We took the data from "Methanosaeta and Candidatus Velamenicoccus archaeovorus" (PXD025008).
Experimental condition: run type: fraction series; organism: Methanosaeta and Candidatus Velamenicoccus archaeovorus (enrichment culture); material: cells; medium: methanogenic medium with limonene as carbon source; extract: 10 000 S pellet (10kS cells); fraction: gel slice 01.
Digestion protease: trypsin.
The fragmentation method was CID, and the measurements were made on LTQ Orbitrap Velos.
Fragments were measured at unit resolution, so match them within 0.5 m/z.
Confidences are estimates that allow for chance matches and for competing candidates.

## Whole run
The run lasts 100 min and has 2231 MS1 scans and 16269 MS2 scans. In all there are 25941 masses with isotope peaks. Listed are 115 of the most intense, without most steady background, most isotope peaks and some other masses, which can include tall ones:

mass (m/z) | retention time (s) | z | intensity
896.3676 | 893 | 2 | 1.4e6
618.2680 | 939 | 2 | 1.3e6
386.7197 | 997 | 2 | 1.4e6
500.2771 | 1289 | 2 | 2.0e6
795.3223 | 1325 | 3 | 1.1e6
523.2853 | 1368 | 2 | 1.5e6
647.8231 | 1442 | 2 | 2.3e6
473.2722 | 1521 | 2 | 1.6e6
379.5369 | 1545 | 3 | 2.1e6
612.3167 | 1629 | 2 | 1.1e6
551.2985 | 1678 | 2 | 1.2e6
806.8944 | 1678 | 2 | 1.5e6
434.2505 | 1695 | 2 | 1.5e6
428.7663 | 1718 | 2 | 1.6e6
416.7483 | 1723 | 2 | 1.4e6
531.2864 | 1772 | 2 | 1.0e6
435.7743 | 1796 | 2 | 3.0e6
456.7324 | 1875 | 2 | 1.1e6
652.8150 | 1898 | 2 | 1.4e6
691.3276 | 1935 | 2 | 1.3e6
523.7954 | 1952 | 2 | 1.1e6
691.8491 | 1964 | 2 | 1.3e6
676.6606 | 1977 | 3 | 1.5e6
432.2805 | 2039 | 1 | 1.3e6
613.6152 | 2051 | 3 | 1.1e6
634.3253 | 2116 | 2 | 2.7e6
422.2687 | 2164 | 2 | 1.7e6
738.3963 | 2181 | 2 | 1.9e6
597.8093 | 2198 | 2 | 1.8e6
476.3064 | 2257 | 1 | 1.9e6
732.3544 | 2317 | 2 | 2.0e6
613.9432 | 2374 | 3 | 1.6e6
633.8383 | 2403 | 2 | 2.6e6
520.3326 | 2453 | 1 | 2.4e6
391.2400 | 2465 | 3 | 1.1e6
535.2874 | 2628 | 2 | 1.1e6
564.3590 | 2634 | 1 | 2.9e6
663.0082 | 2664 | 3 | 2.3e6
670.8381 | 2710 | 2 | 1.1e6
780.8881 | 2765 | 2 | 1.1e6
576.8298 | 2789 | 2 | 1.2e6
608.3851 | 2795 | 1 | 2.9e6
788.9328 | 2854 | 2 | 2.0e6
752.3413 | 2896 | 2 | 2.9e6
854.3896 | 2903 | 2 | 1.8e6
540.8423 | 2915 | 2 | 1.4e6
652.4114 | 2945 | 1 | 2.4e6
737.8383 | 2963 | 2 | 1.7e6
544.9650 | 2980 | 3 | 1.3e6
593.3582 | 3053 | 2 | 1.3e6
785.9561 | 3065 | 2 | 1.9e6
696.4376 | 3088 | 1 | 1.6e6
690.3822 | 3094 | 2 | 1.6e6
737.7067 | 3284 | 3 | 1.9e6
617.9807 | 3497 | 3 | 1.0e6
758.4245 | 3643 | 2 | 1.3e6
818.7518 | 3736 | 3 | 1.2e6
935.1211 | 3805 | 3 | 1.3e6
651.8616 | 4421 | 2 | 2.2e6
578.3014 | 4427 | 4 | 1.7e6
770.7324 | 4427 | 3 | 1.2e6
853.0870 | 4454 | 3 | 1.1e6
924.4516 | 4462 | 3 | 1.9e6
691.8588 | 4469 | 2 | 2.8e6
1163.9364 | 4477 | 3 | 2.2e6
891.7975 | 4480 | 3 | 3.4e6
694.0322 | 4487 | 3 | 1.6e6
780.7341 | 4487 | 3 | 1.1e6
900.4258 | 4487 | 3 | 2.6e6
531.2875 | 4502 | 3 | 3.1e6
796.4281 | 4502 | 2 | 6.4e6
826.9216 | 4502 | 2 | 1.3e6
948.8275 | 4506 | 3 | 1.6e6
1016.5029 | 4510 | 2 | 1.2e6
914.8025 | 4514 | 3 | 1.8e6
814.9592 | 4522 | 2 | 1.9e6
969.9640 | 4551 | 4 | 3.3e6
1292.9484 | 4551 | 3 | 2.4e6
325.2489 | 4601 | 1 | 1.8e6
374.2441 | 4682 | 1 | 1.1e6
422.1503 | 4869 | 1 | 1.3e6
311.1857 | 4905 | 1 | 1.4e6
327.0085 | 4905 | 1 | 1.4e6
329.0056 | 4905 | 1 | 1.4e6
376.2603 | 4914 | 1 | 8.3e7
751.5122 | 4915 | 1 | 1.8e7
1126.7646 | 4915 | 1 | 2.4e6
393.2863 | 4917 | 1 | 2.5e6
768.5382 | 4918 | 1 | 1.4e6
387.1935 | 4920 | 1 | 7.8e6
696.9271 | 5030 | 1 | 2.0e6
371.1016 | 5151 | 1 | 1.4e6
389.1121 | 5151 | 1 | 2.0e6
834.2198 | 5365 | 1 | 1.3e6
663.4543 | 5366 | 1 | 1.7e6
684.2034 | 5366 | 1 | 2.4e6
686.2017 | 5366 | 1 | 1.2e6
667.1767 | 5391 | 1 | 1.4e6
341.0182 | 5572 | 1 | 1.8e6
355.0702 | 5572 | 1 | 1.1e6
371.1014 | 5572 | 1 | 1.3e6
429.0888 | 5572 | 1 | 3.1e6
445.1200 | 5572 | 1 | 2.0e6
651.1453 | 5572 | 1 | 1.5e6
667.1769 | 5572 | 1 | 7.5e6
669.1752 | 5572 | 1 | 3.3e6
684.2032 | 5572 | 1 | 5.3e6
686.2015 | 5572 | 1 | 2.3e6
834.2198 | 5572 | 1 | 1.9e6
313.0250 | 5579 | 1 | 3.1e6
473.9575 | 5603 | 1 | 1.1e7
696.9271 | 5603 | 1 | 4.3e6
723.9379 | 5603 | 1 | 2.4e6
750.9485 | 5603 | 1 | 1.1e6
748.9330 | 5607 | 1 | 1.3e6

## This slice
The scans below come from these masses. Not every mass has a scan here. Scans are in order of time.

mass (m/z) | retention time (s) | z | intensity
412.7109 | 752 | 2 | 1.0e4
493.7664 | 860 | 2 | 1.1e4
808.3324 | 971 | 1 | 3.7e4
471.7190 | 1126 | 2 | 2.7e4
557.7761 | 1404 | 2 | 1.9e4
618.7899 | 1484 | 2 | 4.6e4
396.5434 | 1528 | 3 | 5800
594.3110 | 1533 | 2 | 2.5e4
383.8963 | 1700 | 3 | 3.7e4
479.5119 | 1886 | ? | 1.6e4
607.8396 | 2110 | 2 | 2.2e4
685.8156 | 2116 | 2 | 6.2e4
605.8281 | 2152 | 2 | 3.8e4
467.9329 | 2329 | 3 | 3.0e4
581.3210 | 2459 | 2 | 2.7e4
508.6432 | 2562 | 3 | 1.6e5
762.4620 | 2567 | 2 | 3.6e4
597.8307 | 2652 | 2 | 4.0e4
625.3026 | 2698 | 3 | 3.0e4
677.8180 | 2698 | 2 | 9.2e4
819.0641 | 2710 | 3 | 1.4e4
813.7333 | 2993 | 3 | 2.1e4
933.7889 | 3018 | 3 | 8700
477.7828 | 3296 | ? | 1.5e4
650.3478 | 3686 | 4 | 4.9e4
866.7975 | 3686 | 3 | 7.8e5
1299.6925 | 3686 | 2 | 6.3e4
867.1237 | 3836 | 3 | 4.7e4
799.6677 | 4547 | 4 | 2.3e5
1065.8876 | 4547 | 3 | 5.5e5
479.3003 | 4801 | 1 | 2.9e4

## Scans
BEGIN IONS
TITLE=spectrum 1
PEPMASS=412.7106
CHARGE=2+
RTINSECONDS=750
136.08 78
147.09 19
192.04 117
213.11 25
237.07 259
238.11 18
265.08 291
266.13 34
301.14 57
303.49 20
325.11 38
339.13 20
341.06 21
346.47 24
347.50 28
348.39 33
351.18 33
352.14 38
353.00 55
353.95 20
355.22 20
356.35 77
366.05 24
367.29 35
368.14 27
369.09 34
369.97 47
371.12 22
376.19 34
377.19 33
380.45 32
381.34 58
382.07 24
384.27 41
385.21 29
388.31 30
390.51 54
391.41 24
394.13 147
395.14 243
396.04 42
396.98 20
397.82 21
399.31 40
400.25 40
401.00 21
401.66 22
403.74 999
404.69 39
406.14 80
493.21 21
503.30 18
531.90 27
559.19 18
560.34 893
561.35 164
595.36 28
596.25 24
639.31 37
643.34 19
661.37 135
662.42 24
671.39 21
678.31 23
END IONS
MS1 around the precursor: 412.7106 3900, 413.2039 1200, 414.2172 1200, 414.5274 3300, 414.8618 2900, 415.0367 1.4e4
Annotated peaks: 147.09 y1; 388.31 y3; 560.34 y5; 661.37 y6; 265.08 b2; 678.31 b6; 237.07 a2; 403.74 prec-H2O 2+; 561.35 y5 iso1; 662.42 y6 iso1
Rank 1: YTGDQIK
Certainty: high, 95%

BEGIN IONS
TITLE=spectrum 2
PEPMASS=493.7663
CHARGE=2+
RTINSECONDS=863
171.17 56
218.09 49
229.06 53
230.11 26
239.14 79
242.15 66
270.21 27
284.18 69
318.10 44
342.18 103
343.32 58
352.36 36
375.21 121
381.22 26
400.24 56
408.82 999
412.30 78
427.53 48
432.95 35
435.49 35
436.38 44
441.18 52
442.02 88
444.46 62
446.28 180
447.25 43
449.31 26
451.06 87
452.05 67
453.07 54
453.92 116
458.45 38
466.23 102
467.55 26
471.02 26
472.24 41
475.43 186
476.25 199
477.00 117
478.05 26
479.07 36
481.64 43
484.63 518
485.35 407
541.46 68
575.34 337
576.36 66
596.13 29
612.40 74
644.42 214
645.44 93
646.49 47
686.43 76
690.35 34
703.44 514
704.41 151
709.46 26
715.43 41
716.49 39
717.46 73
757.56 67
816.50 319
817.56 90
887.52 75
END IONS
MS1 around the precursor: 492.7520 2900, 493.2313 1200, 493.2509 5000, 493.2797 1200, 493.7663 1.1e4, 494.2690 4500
Annotated peaks: 375.21 y5; 446.28 y6; 575.34 y7; 703.44 y8; 816.50 y9; 408.82 y9 2+; 887.52 y10; 171.17 b2; 284.18 b3; 412.30 b4; 541.46 b5; 612.40 b6; 686.43 y8-NH3; 709.46 b8-NH3; 484.63 prec-H2O 2+; 447.25 y6 iso1; 576.36 y7 iso1; 704.41 y8 iso1; 817.56 y9 iso1
Rank 1: VAIQEAGGGGK
Certainty: very high, 99%

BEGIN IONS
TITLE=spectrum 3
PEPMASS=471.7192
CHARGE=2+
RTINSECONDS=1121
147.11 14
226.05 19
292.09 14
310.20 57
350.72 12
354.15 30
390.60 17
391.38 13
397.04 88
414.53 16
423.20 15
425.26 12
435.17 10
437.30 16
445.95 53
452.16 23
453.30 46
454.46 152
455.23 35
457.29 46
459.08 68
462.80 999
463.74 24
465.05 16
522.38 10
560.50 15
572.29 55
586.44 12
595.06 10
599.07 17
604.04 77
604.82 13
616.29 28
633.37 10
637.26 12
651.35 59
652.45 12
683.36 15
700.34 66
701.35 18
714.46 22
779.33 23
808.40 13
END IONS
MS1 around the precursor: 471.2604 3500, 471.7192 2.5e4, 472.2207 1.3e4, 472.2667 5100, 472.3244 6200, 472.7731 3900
Annotated peaks: 310.20 y2; 457.29 y3; 572.29 y4; 700.34 y5; 354.15 b3-NH3; 616.29 b5-NH3; 779.33 b6-NH3; 462.80 prec-H2O 2+; 701.35 y5 iso1
Rank 1: QNQDFYK
Certainty: high, 90%

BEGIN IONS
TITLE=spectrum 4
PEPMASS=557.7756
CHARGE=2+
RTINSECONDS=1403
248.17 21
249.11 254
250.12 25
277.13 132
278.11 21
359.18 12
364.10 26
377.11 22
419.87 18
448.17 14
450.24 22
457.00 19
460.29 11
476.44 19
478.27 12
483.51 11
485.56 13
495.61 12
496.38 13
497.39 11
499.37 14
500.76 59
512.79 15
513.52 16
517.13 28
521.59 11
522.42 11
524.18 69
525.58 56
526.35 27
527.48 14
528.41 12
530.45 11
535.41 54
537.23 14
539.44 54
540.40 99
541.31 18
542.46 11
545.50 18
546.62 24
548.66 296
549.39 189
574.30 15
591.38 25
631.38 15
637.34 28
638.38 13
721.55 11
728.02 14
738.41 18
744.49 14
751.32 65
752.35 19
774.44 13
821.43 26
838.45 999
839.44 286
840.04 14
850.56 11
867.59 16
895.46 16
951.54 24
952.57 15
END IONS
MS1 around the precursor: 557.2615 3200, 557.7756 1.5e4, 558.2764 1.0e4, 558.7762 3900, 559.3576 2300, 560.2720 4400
Annotated peaks: 248.17 y2; 377.11 y3; 524.18 y4; 637.34 y5; 751.32 y6; 838.45 y7; 277.13 b2; 364.10 b3; 591.38 b5; 821.43 y7-NH3; 249.11 a2; 450.24 a4; 548.66 prec-H2O 2+; 638.38 y5 iso1; 752.35 y6 iso1; 839.44 y7 iso1
Rank 1: YISNLM(ox)ETK
Certainty: very high, 99%

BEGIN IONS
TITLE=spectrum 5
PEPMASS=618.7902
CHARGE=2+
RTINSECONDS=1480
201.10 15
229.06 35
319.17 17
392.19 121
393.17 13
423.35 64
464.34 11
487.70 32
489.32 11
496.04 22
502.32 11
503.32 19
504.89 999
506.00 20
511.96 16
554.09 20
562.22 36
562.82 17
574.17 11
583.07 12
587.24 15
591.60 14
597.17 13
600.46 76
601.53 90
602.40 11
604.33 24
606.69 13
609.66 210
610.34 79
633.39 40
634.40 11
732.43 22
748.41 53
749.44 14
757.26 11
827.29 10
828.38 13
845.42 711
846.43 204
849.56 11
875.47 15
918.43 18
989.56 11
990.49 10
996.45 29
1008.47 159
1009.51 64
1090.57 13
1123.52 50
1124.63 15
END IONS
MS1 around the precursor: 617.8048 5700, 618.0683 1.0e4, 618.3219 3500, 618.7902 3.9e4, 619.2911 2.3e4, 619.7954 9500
Annotated peaks: 633.39 y6; 748.41 y7; 845.42 y8; 423.35 y8 2+; 1008.47 y9; 504.89 y9 2+; 1123.52 y10; 562.22 y10 2+; 229.06 b2; 392.19 b3; 604.33 b5; 732.43 b6; 918.43 b8; 609.66 prec-H2O 2+; 393.17 b3 iso1; 634.40 y6 iso1; 749.44 y7 iso1; 846.43 y8 iso1; 1009.51 y9 iso1; 1124.63 y10 iso1
Rank 1: IDYPDQGEATK
Certainty: very high, 99%

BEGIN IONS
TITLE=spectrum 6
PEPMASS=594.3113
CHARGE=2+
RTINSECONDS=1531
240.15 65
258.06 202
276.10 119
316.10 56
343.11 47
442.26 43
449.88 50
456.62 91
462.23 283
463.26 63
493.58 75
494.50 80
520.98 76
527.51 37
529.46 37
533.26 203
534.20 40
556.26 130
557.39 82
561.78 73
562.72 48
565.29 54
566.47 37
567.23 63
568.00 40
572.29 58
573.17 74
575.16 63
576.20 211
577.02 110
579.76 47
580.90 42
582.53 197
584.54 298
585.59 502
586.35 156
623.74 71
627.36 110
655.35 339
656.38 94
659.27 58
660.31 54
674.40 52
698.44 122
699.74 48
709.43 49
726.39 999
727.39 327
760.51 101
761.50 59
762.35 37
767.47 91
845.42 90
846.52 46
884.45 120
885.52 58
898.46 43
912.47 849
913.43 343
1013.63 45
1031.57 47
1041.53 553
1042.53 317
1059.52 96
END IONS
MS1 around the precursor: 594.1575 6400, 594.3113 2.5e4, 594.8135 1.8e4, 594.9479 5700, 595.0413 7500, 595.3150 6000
Annotated peaks: 276.10 y2; 462.23 y3; 533.26 y4; 845.42 y7; 1031.57 y9; 343.11 b3; 442.26 b4; 556.26 b5; 655.35 b6; 726.39 b7; 912.47 b8; 1041.53 b9; 258.06 y2-H2O; 709.43 b7-NH3; 627.36 a6; 698.44 a7; 884.45 a8; 585.59 prec-H2O 2+; 463.26 y3 iso1; 534.20 y4 iso1; 656.38 b6 iso1; 727.39 b7 iso1; 846.52 y7 iso1; 913.43 b8 iso1; 1042.53 b9 iso1
Rank 1: RGEVNVAWEK
Certainty: very high, 99%

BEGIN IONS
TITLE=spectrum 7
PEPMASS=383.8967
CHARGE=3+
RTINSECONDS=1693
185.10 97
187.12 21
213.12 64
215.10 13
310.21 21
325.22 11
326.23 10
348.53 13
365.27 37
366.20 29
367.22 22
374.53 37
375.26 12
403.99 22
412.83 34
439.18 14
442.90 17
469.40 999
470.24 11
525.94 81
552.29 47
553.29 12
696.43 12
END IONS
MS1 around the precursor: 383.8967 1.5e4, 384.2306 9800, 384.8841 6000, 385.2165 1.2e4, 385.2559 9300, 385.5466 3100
Annotated peaks: 696.43 y6; 412.83 y7 2+; 469.40 y8 2+; 525.94 y9 2+; 213.12 b2; 374.53 b7 2+; 365.27 b7-H2O 2+; 185.10 a2
Rank 1: VILQVGHVER
Certainty: very high, 99%

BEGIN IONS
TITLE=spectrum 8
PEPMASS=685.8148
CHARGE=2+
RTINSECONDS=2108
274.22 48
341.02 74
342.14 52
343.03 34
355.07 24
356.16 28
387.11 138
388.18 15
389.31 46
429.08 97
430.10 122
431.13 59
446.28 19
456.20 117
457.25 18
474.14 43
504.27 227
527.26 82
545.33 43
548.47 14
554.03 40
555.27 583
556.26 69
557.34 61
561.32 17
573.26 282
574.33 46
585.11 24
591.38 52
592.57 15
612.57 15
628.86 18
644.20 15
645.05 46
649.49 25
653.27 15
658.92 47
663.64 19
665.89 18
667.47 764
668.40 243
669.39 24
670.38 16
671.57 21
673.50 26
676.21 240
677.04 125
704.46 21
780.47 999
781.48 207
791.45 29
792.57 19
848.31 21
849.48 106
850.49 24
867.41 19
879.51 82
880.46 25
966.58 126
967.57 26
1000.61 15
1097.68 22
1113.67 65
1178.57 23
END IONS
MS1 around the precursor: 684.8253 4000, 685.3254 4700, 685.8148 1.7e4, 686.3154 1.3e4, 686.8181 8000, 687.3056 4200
Annotated peaks: 274.22 y2; 389.31 y3; 504.27 y4; 667.47 y5; 780.47 y6; 879.51 y7; 966.58 y8; 1113.67 y9; 591.38 b5; 704.46 b6; 649.49 y5-H2O; 387.11 b3-H2O; 474.14 b4-H2O; 573.26 b5-H2O; 849.48 b7-H2O; 1178.57 b10-H2O; 592.57 b5 iso1; 668.40 y5 iso1; 781.48 y6 iso1; 880.46 y7 iso1; 967.57 y8 iso1
Rank 1: EQM(ox)SVLYDDVR
Certainty: very high, 99%

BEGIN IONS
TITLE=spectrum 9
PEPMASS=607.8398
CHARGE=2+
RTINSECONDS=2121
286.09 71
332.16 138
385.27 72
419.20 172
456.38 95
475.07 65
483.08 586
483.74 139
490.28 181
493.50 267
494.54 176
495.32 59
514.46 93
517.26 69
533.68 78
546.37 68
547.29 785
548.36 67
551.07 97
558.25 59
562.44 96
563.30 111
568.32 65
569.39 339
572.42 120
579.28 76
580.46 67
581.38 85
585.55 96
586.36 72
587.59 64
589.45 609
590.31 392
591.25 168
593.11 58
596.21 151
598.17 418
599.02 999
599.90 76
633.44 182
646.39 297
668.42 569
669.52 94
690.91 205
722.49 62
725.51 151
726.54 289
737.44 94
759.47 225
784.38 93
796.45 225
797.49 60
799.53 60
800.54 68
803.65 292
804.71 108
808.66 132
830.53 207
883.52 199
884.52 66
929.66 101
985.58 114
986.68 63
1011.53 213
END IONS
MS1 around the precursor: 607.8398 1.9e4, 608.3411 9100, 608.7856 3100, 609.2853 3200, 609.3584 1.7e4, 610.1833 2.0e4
Annotated peaks: 332.16 y4; 419.20 y5; 490.28 y6; 547.29 y7; 646.39 y8; 759.47 y9; 830.53 y10; 929.66 y11; 579.28 y13 2+; 286.09 b3; 385.27 b4; 569.39 b6; 668.42 b7; 725.51 b8; 796.45 b9; 883.52 b10; 1011.53 b12; 456.38 b5 or y11-H2O 2+; 599.02 prec-H2O 2+; 548.36 y7 iso1; 669.52 b7 iso1; 797.49 b9 iso1; 884.52 b10 iso1
Rank 1: GEVVALVGASGAGK
Certainty: very high, 99%

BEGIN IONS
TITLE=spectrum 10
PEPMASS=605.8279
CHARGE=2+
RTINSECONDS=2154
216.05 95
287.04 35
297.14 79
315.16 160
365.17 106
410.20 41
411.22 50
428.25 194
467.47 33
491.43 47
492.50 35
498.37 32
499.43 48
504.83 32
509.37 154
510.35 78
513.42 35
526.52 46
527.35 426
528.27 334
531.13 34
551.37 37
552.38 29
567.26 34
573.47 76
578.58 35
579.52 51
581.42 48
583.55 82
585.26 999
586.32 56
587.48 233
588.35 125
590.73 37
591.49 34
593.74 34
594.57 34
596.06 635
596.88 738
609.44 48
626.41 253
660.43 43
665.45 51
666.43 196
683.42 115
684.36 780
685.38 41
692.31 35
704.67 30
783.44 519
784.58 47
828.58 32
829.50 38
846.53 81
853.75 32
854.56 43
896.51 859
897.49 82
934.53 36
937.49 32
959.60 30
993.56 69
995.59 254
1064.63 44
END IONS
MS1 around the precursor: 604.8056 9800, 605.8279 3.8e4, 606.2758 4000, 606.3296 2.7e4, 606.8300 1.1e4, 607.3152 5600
Annotated peaks: 365.17 y3; 528.27 y4; 585.26 y5; 684.36 y6; 783.44 y7; 896.51 y8; 995.59 y9; 498.37 y9 2+; 216.05 b2; 315.16 b3; 428.25 b4; 527.35 b5; 626.41 b6; 683.42 b7; 846.53 b8; 993.56 b9; 1064.63 b10; 567.26 y5-H2O; 297.14 b3-H2O; 410.20 b4-H2O; 411.22 b4-NH3; 509.37 b5-H2O; 609.44 b6-NH3; 665.45 b7-H2O; 666.43 b7-NH3; 829.50 b8-NH3; 596.88 prec-H2O 2+; 586.32 y5 iso1; 685.38 y6 iso1; 784.58 y7 iso1; 897.49 y8 iso1
Rank 1: NTVLVVGYM(ox)AK
Certainty: very high, 99%

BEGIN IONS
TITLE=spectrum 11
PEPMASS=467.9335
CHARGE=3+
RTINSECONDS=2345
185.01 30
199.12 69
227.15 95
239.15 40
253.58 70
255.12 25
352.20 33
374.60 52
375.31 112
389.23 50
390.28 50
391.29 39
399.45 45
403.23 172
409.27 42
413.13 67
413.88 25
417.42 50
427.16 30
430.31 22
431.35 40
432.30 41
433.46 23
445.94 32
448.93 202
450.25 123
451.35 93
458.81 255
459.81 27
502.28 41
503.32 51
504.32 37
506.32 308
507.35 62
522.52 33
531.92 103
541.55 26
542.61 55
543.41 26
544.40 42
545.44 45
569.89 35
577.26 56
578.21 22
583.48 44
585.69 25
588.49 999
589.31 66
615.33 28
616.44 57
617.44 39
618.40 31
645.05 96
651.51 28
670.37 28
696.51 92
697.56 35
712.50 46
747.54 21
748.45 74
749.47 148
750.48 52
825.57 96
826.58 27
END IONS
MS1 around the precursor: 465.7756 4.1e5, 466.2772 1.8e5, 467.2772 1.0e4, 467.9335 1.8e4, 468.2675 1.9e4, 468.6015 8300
Annotated peaks: 409.27 y3; 506.32 y4; 577.26 y5; 403.23 y7 2+; 531.92 y9 2+; 588.49 y10 2+; 645.05 y11 2+; 227.15 b2; 712.50 b6; 825.57 b7; 448.93 b8 2+; 507.35 y4 iso1; 578.21 y5 iso1; 826.58 b7 iso1
Rank 1: ILIEENIAPPHR
Certainty: very high, 99%

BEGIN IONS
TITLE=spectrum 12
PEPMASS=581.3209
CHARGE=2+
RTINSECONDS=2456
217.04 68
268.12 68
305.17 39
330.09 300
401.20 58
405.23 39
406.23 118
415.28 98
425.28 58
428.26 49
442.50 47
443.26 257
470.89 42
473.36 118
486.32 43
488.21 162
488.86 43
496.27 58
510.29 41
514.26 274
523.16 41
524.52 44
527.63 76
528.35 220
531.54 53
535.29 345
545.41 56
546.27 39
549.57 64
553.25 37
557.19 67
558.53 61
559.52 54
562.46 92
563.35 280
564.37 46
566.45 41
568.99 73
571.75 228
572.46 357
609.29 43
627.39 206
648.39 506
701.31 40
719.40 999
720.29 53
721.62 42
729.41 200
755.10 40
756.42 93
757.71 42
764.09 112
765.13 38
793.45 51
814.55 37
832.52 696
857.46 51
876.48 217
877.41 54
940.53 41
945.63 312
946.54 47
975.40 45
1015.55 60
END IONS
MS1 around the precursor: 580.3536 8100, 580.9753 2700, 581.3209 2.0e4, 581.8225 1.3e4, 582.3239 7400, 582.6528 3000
Annotated peaks: 305.17 y3; 406.23 y4; 535.29 y5; 268.12 y5 2+; 648.39 y6; 719.40 y7; 832.52 y8; 945.63 y9; 473.36 y9 2+; 217.04 b2; 330.09 b3; 443.26 b4; 514.26 b5; 627.39 b6; 756.42 b7; 857.46 b8; 1015.55 b10; 701.31 y7-H2O; 814.55 y8-H2O; 425.28 b4-H2O; 496.27 b5-H2O; 609.29 b6-H2O; 415.28 a4; 486.32 a5; 572.46 prec-H2O 2+; 720.29 y7 iso1; 946.54 y9 iso1
Rank 1: TDIIAIETGTK
Certainty: very high, 99%

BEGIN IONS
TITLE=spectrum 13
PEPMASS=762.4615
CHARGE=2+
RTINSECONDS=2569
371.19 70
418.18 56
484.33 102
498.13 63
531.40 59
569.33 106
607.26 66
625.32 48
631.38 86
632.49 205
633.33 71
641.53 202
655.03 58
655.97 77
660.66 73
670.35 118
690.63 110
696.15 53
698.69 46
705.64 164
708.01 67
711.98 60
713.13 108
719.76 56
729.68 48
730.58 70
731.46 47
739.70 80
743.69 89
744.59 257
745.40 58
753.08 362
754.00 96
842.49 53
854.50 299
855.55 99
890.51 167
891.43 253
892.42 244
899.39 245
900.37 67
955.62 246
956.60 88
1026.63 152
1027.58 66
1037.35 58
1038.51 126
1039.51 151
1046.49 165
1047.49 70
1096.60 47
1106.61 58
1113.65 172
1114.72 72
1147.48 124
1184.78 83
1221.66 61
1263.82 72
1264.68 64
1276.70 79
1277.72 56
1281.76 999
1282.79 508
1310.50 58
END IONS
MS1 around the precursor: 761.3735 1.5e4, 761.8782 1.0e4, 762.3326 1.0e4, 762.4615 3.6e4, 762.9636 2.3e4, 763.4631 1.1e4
Annotated peaks: 418.18 y4; 531.40 y5; 854.50 y8; 955.62 y9; 1026.63 y10; 1113.65 y11; 1184.78 y12; 1281.76 y13; 641.53 y13 2+; 705.64 y14 2+; 498.13 b6; 569.33 b7; 670.35 b8; 1106.61 b12; 1276.70 b14; 1096.60 y11-NH3; 1263.82 y13-H2O; 632.49 y13-H2O 2+; 753.08 prec-H2O 2+; 855.55 y8 iso1; 956.60 y9 iso1; 1027.58 y10 iso1; 1114.72 y11 iso1; 1277.72 b14 iso1; 1282.79 y13 iso1
Rank 1: GGKPASATPLLLGITK
Certainty: very high, 99%

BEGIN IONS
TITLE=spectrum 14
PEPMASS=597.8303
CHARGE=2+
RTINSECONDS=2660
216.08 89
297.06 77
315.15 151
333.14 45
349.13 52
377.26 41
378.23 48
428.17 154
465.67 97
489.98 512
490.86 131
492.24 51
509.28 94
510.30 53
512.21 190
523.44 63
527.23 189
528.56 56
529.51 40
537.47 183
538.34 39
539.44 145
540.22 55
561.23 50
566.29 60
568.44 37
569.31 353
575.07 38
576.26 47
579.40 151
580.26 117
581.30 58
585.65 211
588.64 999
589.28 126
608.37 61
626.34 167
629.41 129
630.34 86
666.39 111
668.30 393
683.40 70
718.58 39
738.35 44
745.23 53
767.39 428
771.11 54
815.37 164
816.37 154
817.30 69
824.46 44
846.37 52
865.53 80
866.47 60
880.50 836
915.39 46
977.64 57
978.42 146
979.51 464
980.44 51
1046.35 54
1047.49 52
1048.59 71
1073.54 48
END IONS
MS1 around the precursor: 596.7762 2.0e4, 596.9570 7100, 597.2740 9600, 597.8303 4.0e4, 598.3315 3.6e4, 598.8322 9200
Against scan 10, the neutral mass is about 16.00 Da lighter. The peaks in common include scan 10's b2, b3, b4, b5, b6, b7 and b8. Moved by the same mass: that scan's b10 to 1048.59, y3 to 349.13, y4 to 512.21, y5 to 569.31, y6 to 668.30.
Annotated peaks: 349.13 y3; 512.21 y4; 569.31 y5; 668.30 y6; 767.39 y7; 880.50 y8; 979.51 y9; 216.08 b2; 315.15 b3; 428.17 b4; 527.23 b5; 626.34 b6; 683.40 b7; 846.37 b8; 1048.59 b10; 297.06 b3-H2O; 509.28 b5-H2O; 608.37 b6-H2O; 666.39 b7-NH3; 588.64 prec-H2O 2+; 980.44 y9 iso1
Rank 1: NTVLVVGYMAK
Certainty: very high, 99%

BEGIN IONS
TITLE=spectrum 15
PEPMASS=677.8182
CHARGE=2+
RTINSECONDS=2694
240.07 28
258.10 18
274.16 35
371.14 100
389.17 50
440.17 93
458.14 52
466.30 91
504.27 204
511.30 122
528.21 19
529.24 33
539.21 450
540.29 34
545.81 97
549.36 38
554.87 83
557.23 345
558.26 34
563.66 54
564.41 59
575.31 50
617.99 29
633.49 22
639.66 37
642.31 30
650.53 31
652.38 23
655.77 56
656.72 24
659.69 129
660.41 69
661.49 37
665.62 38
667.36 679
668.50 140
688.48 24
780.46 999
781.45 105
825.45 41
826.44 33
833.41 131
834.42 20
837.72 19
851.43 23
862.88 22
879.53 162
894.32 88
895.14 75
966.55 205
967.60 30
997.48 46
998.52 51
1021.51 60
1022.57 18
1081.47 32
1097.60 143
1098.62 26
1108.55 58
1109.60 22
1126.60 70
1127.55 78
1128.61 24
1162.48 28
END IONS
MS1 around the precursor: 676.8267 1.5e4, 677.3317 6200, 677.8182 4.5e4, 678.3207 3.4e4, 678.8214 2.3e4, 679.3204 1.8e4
Compared with scan 8, this peptide measures about 15.99 Da lighter. Recurring here: that scan's y2, y4, y5, y6, y7 and y8. Moved by the same mass: scan 8's b5 to 575.31, b6 to 688.48, y9 to 1097.60.
Annotated peaks: 274.16 y2; 504.27 y4; 667.36 y5; 780.46 y6; 879.53 y7; 440.17 y7 2+; 966.55 y8; 1097.60 y9; 549.36 y9 2+; 258.10 b2; 389.17 b3; 575.31 b5; 688.48 b6; 851.43 b7; 1081.47 b9; 240.07 b2-H2O; 371.14 b3-H2O; 458.14 b4-H2O; 557.23 b5-H2O; 833.41 b7-H2O; 1162.48 b10-H2O; 660.41 a6; 668.50 y5 iso1; 781.45 y6 iso1; 967.60 y8 iso1; 1098.62 y9 iso1
Rank 1: EQMSVLYDDVR
Certainty: very high, 99%

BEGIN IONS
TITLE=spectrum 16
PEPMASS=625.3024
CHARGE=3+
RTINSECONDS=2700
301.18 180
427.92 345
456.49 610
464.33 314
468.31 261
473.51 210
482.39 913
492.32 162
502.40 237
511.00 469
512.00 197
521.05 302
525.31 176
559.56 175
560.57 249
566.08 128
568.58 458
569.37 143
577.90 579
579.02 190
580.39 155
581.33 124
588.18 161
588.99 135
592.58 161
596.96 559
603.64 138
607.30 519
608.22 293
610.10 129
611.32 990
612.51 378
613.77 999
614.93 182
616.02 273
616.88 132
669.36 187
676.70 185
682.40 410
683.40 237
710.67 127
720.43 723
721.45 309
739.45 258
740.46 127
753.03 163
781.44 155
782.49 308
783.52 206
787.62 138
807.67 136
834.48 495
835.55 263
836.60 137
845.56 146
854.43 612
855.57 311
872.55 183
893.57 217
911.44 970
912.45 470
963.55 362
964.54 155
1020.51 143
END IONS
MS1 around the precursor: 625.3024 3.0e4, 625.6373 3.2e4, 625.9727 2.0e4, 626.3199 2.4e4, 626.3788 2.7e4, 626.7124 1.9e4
Annotated peaks: 301.18 y3; 464.33 y4; 611.32 y5; 682.40 y6; 739.45 y7; 854.43 y8; 427.92 y8 2+; 911.44 y9; 456.49 y9 2+; 521.05 y10 2+; 577.90 y11 2+; 492.32 b4; 607.30 b5; 720.43 b6; 834.48 b7; 963.55 b8; 482.39 b8 2+; 1020.51 b9; 511.00 b9 2+; 568.58 b10 2+; 596.96 b11 2+; 787.62 b14 2+; 612.51 y5 iso1; 683.40 y6 iso1; 721.45 b6 iso1; 740.46 y7 iso1; 835.55 b7 iso1; 855.57 y8 iso1; 912.45 y9 iso1; 964.54 b8 iso1
Rank 1: KLSYDINEGDGAFYGPK
Certainty: very high, 99%

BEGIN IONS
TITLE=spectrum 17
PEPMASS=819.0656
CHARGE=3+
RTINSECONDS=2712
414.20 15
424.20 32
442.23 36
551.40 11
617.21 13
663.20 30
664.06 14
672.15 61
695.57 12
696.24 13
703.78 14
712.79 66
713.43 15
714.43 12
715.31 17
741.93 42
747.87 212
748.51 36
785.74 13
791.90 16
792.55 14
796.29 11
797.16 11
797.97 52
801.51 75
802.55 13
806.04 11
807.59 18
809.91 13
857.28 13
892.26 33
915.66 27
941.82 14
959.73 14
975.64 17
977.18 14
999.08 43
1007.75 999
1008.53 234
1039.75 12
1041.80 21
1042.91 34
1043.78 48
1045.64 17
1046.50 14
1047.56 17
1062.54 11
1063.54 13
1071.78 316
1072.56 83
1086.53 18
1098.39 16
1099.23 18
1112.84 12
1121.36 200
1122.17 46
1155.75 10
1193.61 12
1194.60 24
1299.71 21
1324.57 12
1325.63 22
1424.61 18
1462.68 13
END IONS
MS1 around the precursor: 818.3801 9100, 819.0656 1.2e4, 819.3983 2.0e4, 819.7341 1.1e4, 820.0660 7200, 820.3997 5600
Annotated peaks: 915.66 y15 2+; 1007.75 y17 2+; 1042.91 y18 2+; 1071.78 y19 2+; 1121.36 y20 2+; 747.87 y20 3+; 442.23 b5; 424.20 b5-H2O
Rank 1: TLVGAPSPKDQQM(ox)EDQYFGSIK
Certainty: very high, 99%

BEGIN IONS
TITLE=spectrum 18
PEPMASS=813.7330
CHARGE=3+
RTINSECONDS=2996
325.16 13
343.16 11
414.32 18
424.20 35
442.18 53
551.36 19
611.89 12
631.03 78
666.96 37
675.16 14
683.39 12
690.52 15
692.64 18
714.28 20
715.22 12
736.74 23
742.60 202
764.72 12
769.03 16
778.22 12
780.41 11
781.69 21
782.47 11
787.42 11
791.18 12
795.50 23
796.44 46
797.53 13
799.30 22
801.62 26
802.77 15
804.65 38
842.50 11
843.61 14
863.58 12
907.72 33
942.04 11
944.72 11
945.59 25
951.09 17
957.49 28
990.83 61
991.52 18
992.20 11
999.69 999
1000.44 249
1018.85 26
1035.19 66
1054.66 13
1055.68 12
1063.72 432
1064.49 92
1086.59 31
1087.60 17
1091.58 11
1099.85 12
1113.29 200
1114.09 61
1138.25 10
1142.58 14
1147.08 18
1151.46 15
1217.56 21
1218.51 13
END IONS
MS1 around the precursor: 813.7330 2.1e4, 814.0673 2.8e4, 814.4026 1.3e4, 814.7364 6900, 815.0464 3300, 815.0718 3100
Relative to scan 17, the neutral mass is about 16.00 Da lighter. The peaks in common include that scan's b5. Moved by the same mass, divided by the ion's charge: scan 17's y15 2+ to 907.72, y17 2+ to 999.69, y18 2+ to 1035.19, y19 2+ to 1063.72, y20 2+ to 1113.29.
Annotated peaks: 957.49 y8; 1086.59 y9; 1217.56 y10; 907.72 y15 2+; 999.69 y17 2+; 666.96 y17 3+; 1035.19 y18 2+; 1063.72 y19 2+; 1113.29 y20 2+; 442.18 b5; 799.30 b15 2+; 1018.85 b18 2+; 424.20 b5-H2O; 1087.60 y9 iso1; 1218.51 y10 iso1
Rank 1: TLVGAPSPKDQQMEDQYFGSIK
Certainty: very high, 99%

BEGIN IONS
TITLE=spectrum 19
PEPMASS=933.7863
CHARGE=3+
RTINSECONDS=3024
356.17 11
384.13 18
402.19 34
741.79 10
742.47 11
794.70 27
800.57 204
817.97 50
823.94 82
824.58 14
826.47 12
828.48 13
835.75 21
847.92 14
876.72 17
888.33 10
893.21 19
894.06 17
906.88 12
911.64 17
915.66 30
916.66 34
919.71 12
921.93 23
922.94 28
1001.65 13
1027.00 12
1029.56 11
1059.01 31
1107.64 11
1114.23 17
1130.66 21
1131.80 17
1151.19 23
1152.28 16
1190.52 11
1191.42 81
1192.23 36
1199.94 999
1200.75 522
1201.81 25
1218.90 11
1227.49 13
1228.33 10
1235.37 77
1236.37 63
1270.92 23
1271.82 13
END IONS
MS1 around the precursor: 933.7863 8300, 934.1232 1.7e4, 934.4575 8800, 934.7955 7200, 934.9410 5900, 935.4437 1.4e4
Annotated peaks: nothing assigned
Rank 1: unidentified

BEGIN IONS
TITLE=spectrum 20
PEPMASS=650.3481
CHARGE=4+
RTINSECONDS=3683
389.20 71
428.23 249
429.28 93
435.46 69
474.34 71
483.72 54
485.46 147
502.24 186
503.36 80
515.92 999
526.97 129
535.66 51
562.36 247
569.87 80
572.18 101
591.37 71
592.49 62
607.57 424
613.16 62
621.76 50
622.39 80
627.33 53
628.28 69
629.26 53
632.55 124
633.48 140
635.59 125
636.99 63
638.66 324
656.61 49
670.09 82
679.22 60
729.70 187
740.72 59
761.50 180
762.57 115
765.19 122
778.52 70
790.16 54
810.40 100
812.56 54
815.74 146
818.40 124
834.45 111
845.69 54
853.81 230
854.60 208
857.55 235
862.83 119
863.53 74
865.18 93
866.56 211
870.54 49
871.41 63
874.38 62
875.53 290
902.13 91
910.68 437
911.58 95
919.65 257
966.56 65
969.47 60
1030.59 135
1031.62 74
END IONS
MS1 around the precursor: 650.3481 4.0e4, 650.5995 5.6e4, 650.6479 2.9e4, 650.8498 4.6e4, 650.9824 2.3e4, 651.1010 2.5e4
Annotated peaks: 428.23 y4; 591.37 y5; 761.50 y7; 635.59 y12 2+; 729.70 y14 2+; 765.19 y15 2+; 815.74 y16 2+; 865.18 y17 2+; 870.54 b8; 969.47 b9; 621.76 b12 2+; 862.83 b17 2+; 919.65 b18 2+; 857.55 y8-NH3; 628.28 b6-NH3; 910.68 b18-H2O 2+; 429.28 y4 iso1; 762.57 y7 iso1
Rank 1: ITDNSNPQVTATSPAVQILGYPAIK
Certainty: high, 90%

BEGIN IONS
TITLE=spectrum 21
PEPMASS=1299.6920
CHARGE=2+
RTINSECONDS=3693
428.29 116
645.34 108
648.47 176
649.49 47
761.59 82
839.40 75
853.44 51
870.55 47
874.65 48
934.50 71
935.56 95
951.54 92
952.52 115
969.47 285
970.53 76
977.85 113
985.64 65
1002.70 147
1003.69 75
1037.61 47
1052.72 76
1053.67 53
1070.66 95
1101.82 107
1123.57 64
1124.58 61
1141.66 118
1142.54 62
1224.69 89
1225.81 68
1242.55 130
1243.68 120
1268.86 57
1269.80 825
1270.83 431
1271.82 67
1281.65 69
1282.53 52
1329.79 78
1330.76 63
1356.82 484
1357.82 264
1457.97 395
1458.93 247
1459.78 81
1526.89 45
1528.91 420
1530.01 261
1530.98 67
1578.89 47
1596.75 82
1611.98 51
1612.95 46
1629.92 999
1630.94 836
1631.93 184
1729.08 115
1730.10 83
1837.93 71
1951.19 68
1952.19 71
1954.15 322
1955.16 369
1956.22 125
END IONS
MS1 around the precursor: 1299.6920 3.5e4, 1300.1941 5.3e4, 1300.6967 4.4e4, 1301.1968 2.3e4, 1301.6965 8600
Same neutral mass as scan 20, at another charge and at about the same time. The peaks in common include scan 20's b8, b9, y4 and y7.
Annotated peaks: 428.29 y4; 648.47 y6; 761.59 y7; 874.65 y8; 1002.70 y9; 1101.82 y10; 1269.80 y12; 1356.82 y13; 1457.97 y14; 1528.91 y15; 1629.92 y16; 1729.08 y17; 1954.15 y19; 977.85 y19 2+; 645.34 b6; 870.55 b8; 969.47 b9; 1070.66 b10; 1141.66 b11; 1242.55 b12; 1329.79 b13; 1596.75 b16; 1837.93 b18; 1951.19 b19; 985.64 y9-NH3; 1611.98 y16-H2O; 853.44 b8-NH3; 951.54 b9-H2O; 952.52 b9-NH3; 1123.57 b11-H2O; 1224.69 b12-H2O; 1578.89 b16-H2O; 649.49 y6 iso1; 970.53 b9 iso1; 1003.69 y9 iso1; 1142.54 b11 iso1; 1225.81 b12-H2O iso1; 1243.68 b12 iso1; 1270.83 y12 iso1; 1330.76 b13 iso1; 1357.82 y13 iso1; 1458.93 y14 iso1; 1530.01 y15 iso1; 1630.94 y16 iso1; 1730.10 y17 iso1; 1952.19 b19 iso1; 1955.16 y19 iso1
Rank 1: ITDNSNPQVTATSPAVQILGYPAIK
Certainty: very high, 99%

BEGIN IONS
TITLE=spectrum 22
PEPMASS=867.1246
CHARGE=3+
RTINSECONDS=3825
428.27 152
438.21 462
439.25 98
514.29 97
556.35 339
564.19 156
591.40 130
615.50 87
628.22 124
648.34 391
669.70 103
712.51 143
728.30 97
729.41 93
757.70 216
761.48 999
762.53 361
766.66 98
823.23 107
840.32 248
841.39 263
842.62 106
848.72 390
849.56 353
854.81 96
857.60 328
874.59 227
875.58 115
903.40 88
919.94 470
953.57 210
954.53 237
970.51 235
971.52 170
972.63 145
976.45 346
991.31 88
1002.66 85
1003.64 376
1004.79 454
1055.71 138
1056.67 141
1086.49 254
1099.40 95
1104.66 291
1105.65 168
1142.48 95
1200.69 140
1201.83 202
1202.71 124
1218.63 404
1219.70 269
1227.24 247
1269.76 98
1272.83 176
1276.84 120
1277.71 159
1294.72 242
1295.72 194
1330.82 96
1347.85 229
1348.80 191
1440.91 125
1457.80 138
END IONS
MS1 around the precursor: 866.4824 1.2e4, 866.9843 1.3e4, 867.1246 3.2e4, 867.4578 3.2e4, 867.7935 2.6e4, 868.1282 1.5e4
Annotated peaks: 428.27 y4; 591.40 y5; 648.34 y6; 761.48 y7; 874.59 y8; 1002.66 y9; 1269.76 y12; 1457.80 y14; 970.51 b9; 1142.48 b11; 1330.82 b13; 919.94 b18 2+; 976.45 b19 2+; 1004.79 b20 2+; 1086.49 b21 2+; 1227.24 b24 2+; 514.29 b5-H2O; 628.22 b6-H2O; 762.53 y7 iso1; 875.58 y8 iso1; 971.52 b9 iso1
Rank 1: ITDN(deam)SNPQVTATSPAVQILGYPAIK
Certainty: low, 45%
Other candidates: ITDNSN(deam)PQVTATSPAVQILGYPAIK - very low, 35%; ITDNSNPQ(deam)VTATSPAVQILGYPAIK - very low, 5%

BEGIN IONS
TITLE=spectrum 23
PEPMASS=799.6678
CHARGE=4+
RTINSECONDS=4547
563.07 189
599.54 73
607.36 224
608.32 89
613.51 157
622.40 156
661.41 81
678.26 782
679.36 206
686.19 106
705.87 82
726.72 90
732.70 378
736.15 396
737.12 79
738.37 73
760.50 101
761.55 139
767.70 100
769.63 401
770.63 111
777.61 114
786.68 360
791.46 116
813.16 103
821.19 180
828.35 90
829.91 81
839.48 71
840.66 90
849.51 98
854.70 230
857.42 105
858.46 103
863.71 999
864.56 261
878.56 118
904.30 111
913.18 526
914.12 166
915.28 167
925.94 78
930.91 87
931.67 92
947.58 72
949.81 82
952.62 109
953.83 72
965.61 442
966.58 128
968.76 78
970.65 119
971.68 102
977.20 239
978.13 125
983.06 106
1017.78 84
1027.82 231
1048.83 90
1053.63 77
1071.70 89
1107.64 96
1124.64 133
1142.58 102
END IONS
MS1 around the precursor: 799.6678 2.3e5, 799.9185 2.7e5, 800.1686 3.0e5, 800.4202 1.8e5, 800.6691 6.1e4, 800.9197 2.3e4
Annotated peaks: 607.36 y6; 678.26 y7; 791.46 y8; 878.56 y9; 965.61 y10; 769.63 y16 2+; 813.16 y17 2+; 863.71 y18 2+; 913.18 y19 2+; 977.20 y20 2+; 1027.82 y21 2+; 599.54 b6; 857.42 b8; 970.65 b9; 1071.70 b10; 1142.58 b11; 736.15 b14 2+; 786.68 b15 2+; 915.28 b18 2+; 661.41 y7-NH3; 947.58 y10-H2O; 839.48 b8-H2O; 952.62 b9-H2O; 1053.63 b10-H2O; 1124.64 b11-H2O; 608.32 y6 iso1; 679.36 y7 iso1; 966.58 y10 iso1
Rank 1: ITVATLEEITATQVTSGISDTVSSIANSSATK
Certainty: high, 90%

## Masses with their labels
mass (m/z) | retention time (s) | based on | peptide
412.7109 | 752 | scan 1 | YTGDQIK
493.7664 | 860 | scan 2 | VAIQEAGGGGK
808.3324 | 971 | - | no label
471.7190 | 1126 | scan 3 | QNQDFYK
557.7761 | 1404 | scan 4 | YISNLM(ox)ETK
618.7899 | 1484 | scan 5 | IDYPDQGEATK
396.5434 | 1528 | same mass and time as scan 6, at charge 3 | RGEVNVAWEK
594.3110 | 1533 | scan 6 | RGEVNVAWEK
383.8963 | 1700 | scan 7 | VILQVGHVER
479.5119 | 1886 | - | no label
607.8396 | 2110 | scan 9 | GEVVALVGASGAGK
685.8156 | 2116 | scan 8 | EQM(ox)SVLYDDVR
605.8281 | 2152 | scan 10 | NTVLVVGYM(ox)AK
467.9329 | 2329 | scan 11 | ILIEENIAPPHR
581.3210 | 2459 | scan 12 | TDIIAIETGTK
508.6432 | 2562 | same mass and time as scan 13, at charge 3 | GGKPASATPLLLGITK
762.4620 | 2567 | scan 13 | GGKPASATPLLLGITK
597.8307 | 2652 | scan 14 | NTVLVVGYMAK
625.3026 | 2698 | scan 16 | KLSYDINEGDGAFYGPK
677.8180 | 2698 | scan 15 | EQMSVLYDDVR
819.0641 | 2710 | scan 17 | TLVGAPSPKDQQM(ox)EDQYFGSIK
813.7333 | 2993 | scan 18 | TLVGAPSPKDQQMEDQYFGSIK
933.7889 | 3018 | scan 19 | no label
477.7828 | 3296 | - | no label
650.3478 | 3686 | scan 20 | ITDNSNPQVTATSPAVQILGYPAIK
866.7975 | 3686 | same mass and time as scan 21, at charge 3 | ITDNSNPQVTATSPAVQILGYPAIK
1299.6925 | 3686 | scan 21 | ITDNSNPQVTATSPAVQILGYPAIK
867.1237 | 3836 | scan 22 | ITDN(deam)SNPQVTATSPAVQILGYPAIK (site uncertain)
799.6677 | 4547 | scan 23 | ITVATLEEITATQVTSGISDTVSSIANSSATK
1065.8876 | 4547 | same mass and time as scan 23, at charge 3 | ITVATLEEITATQVTSGISDTVSSIANSSATK
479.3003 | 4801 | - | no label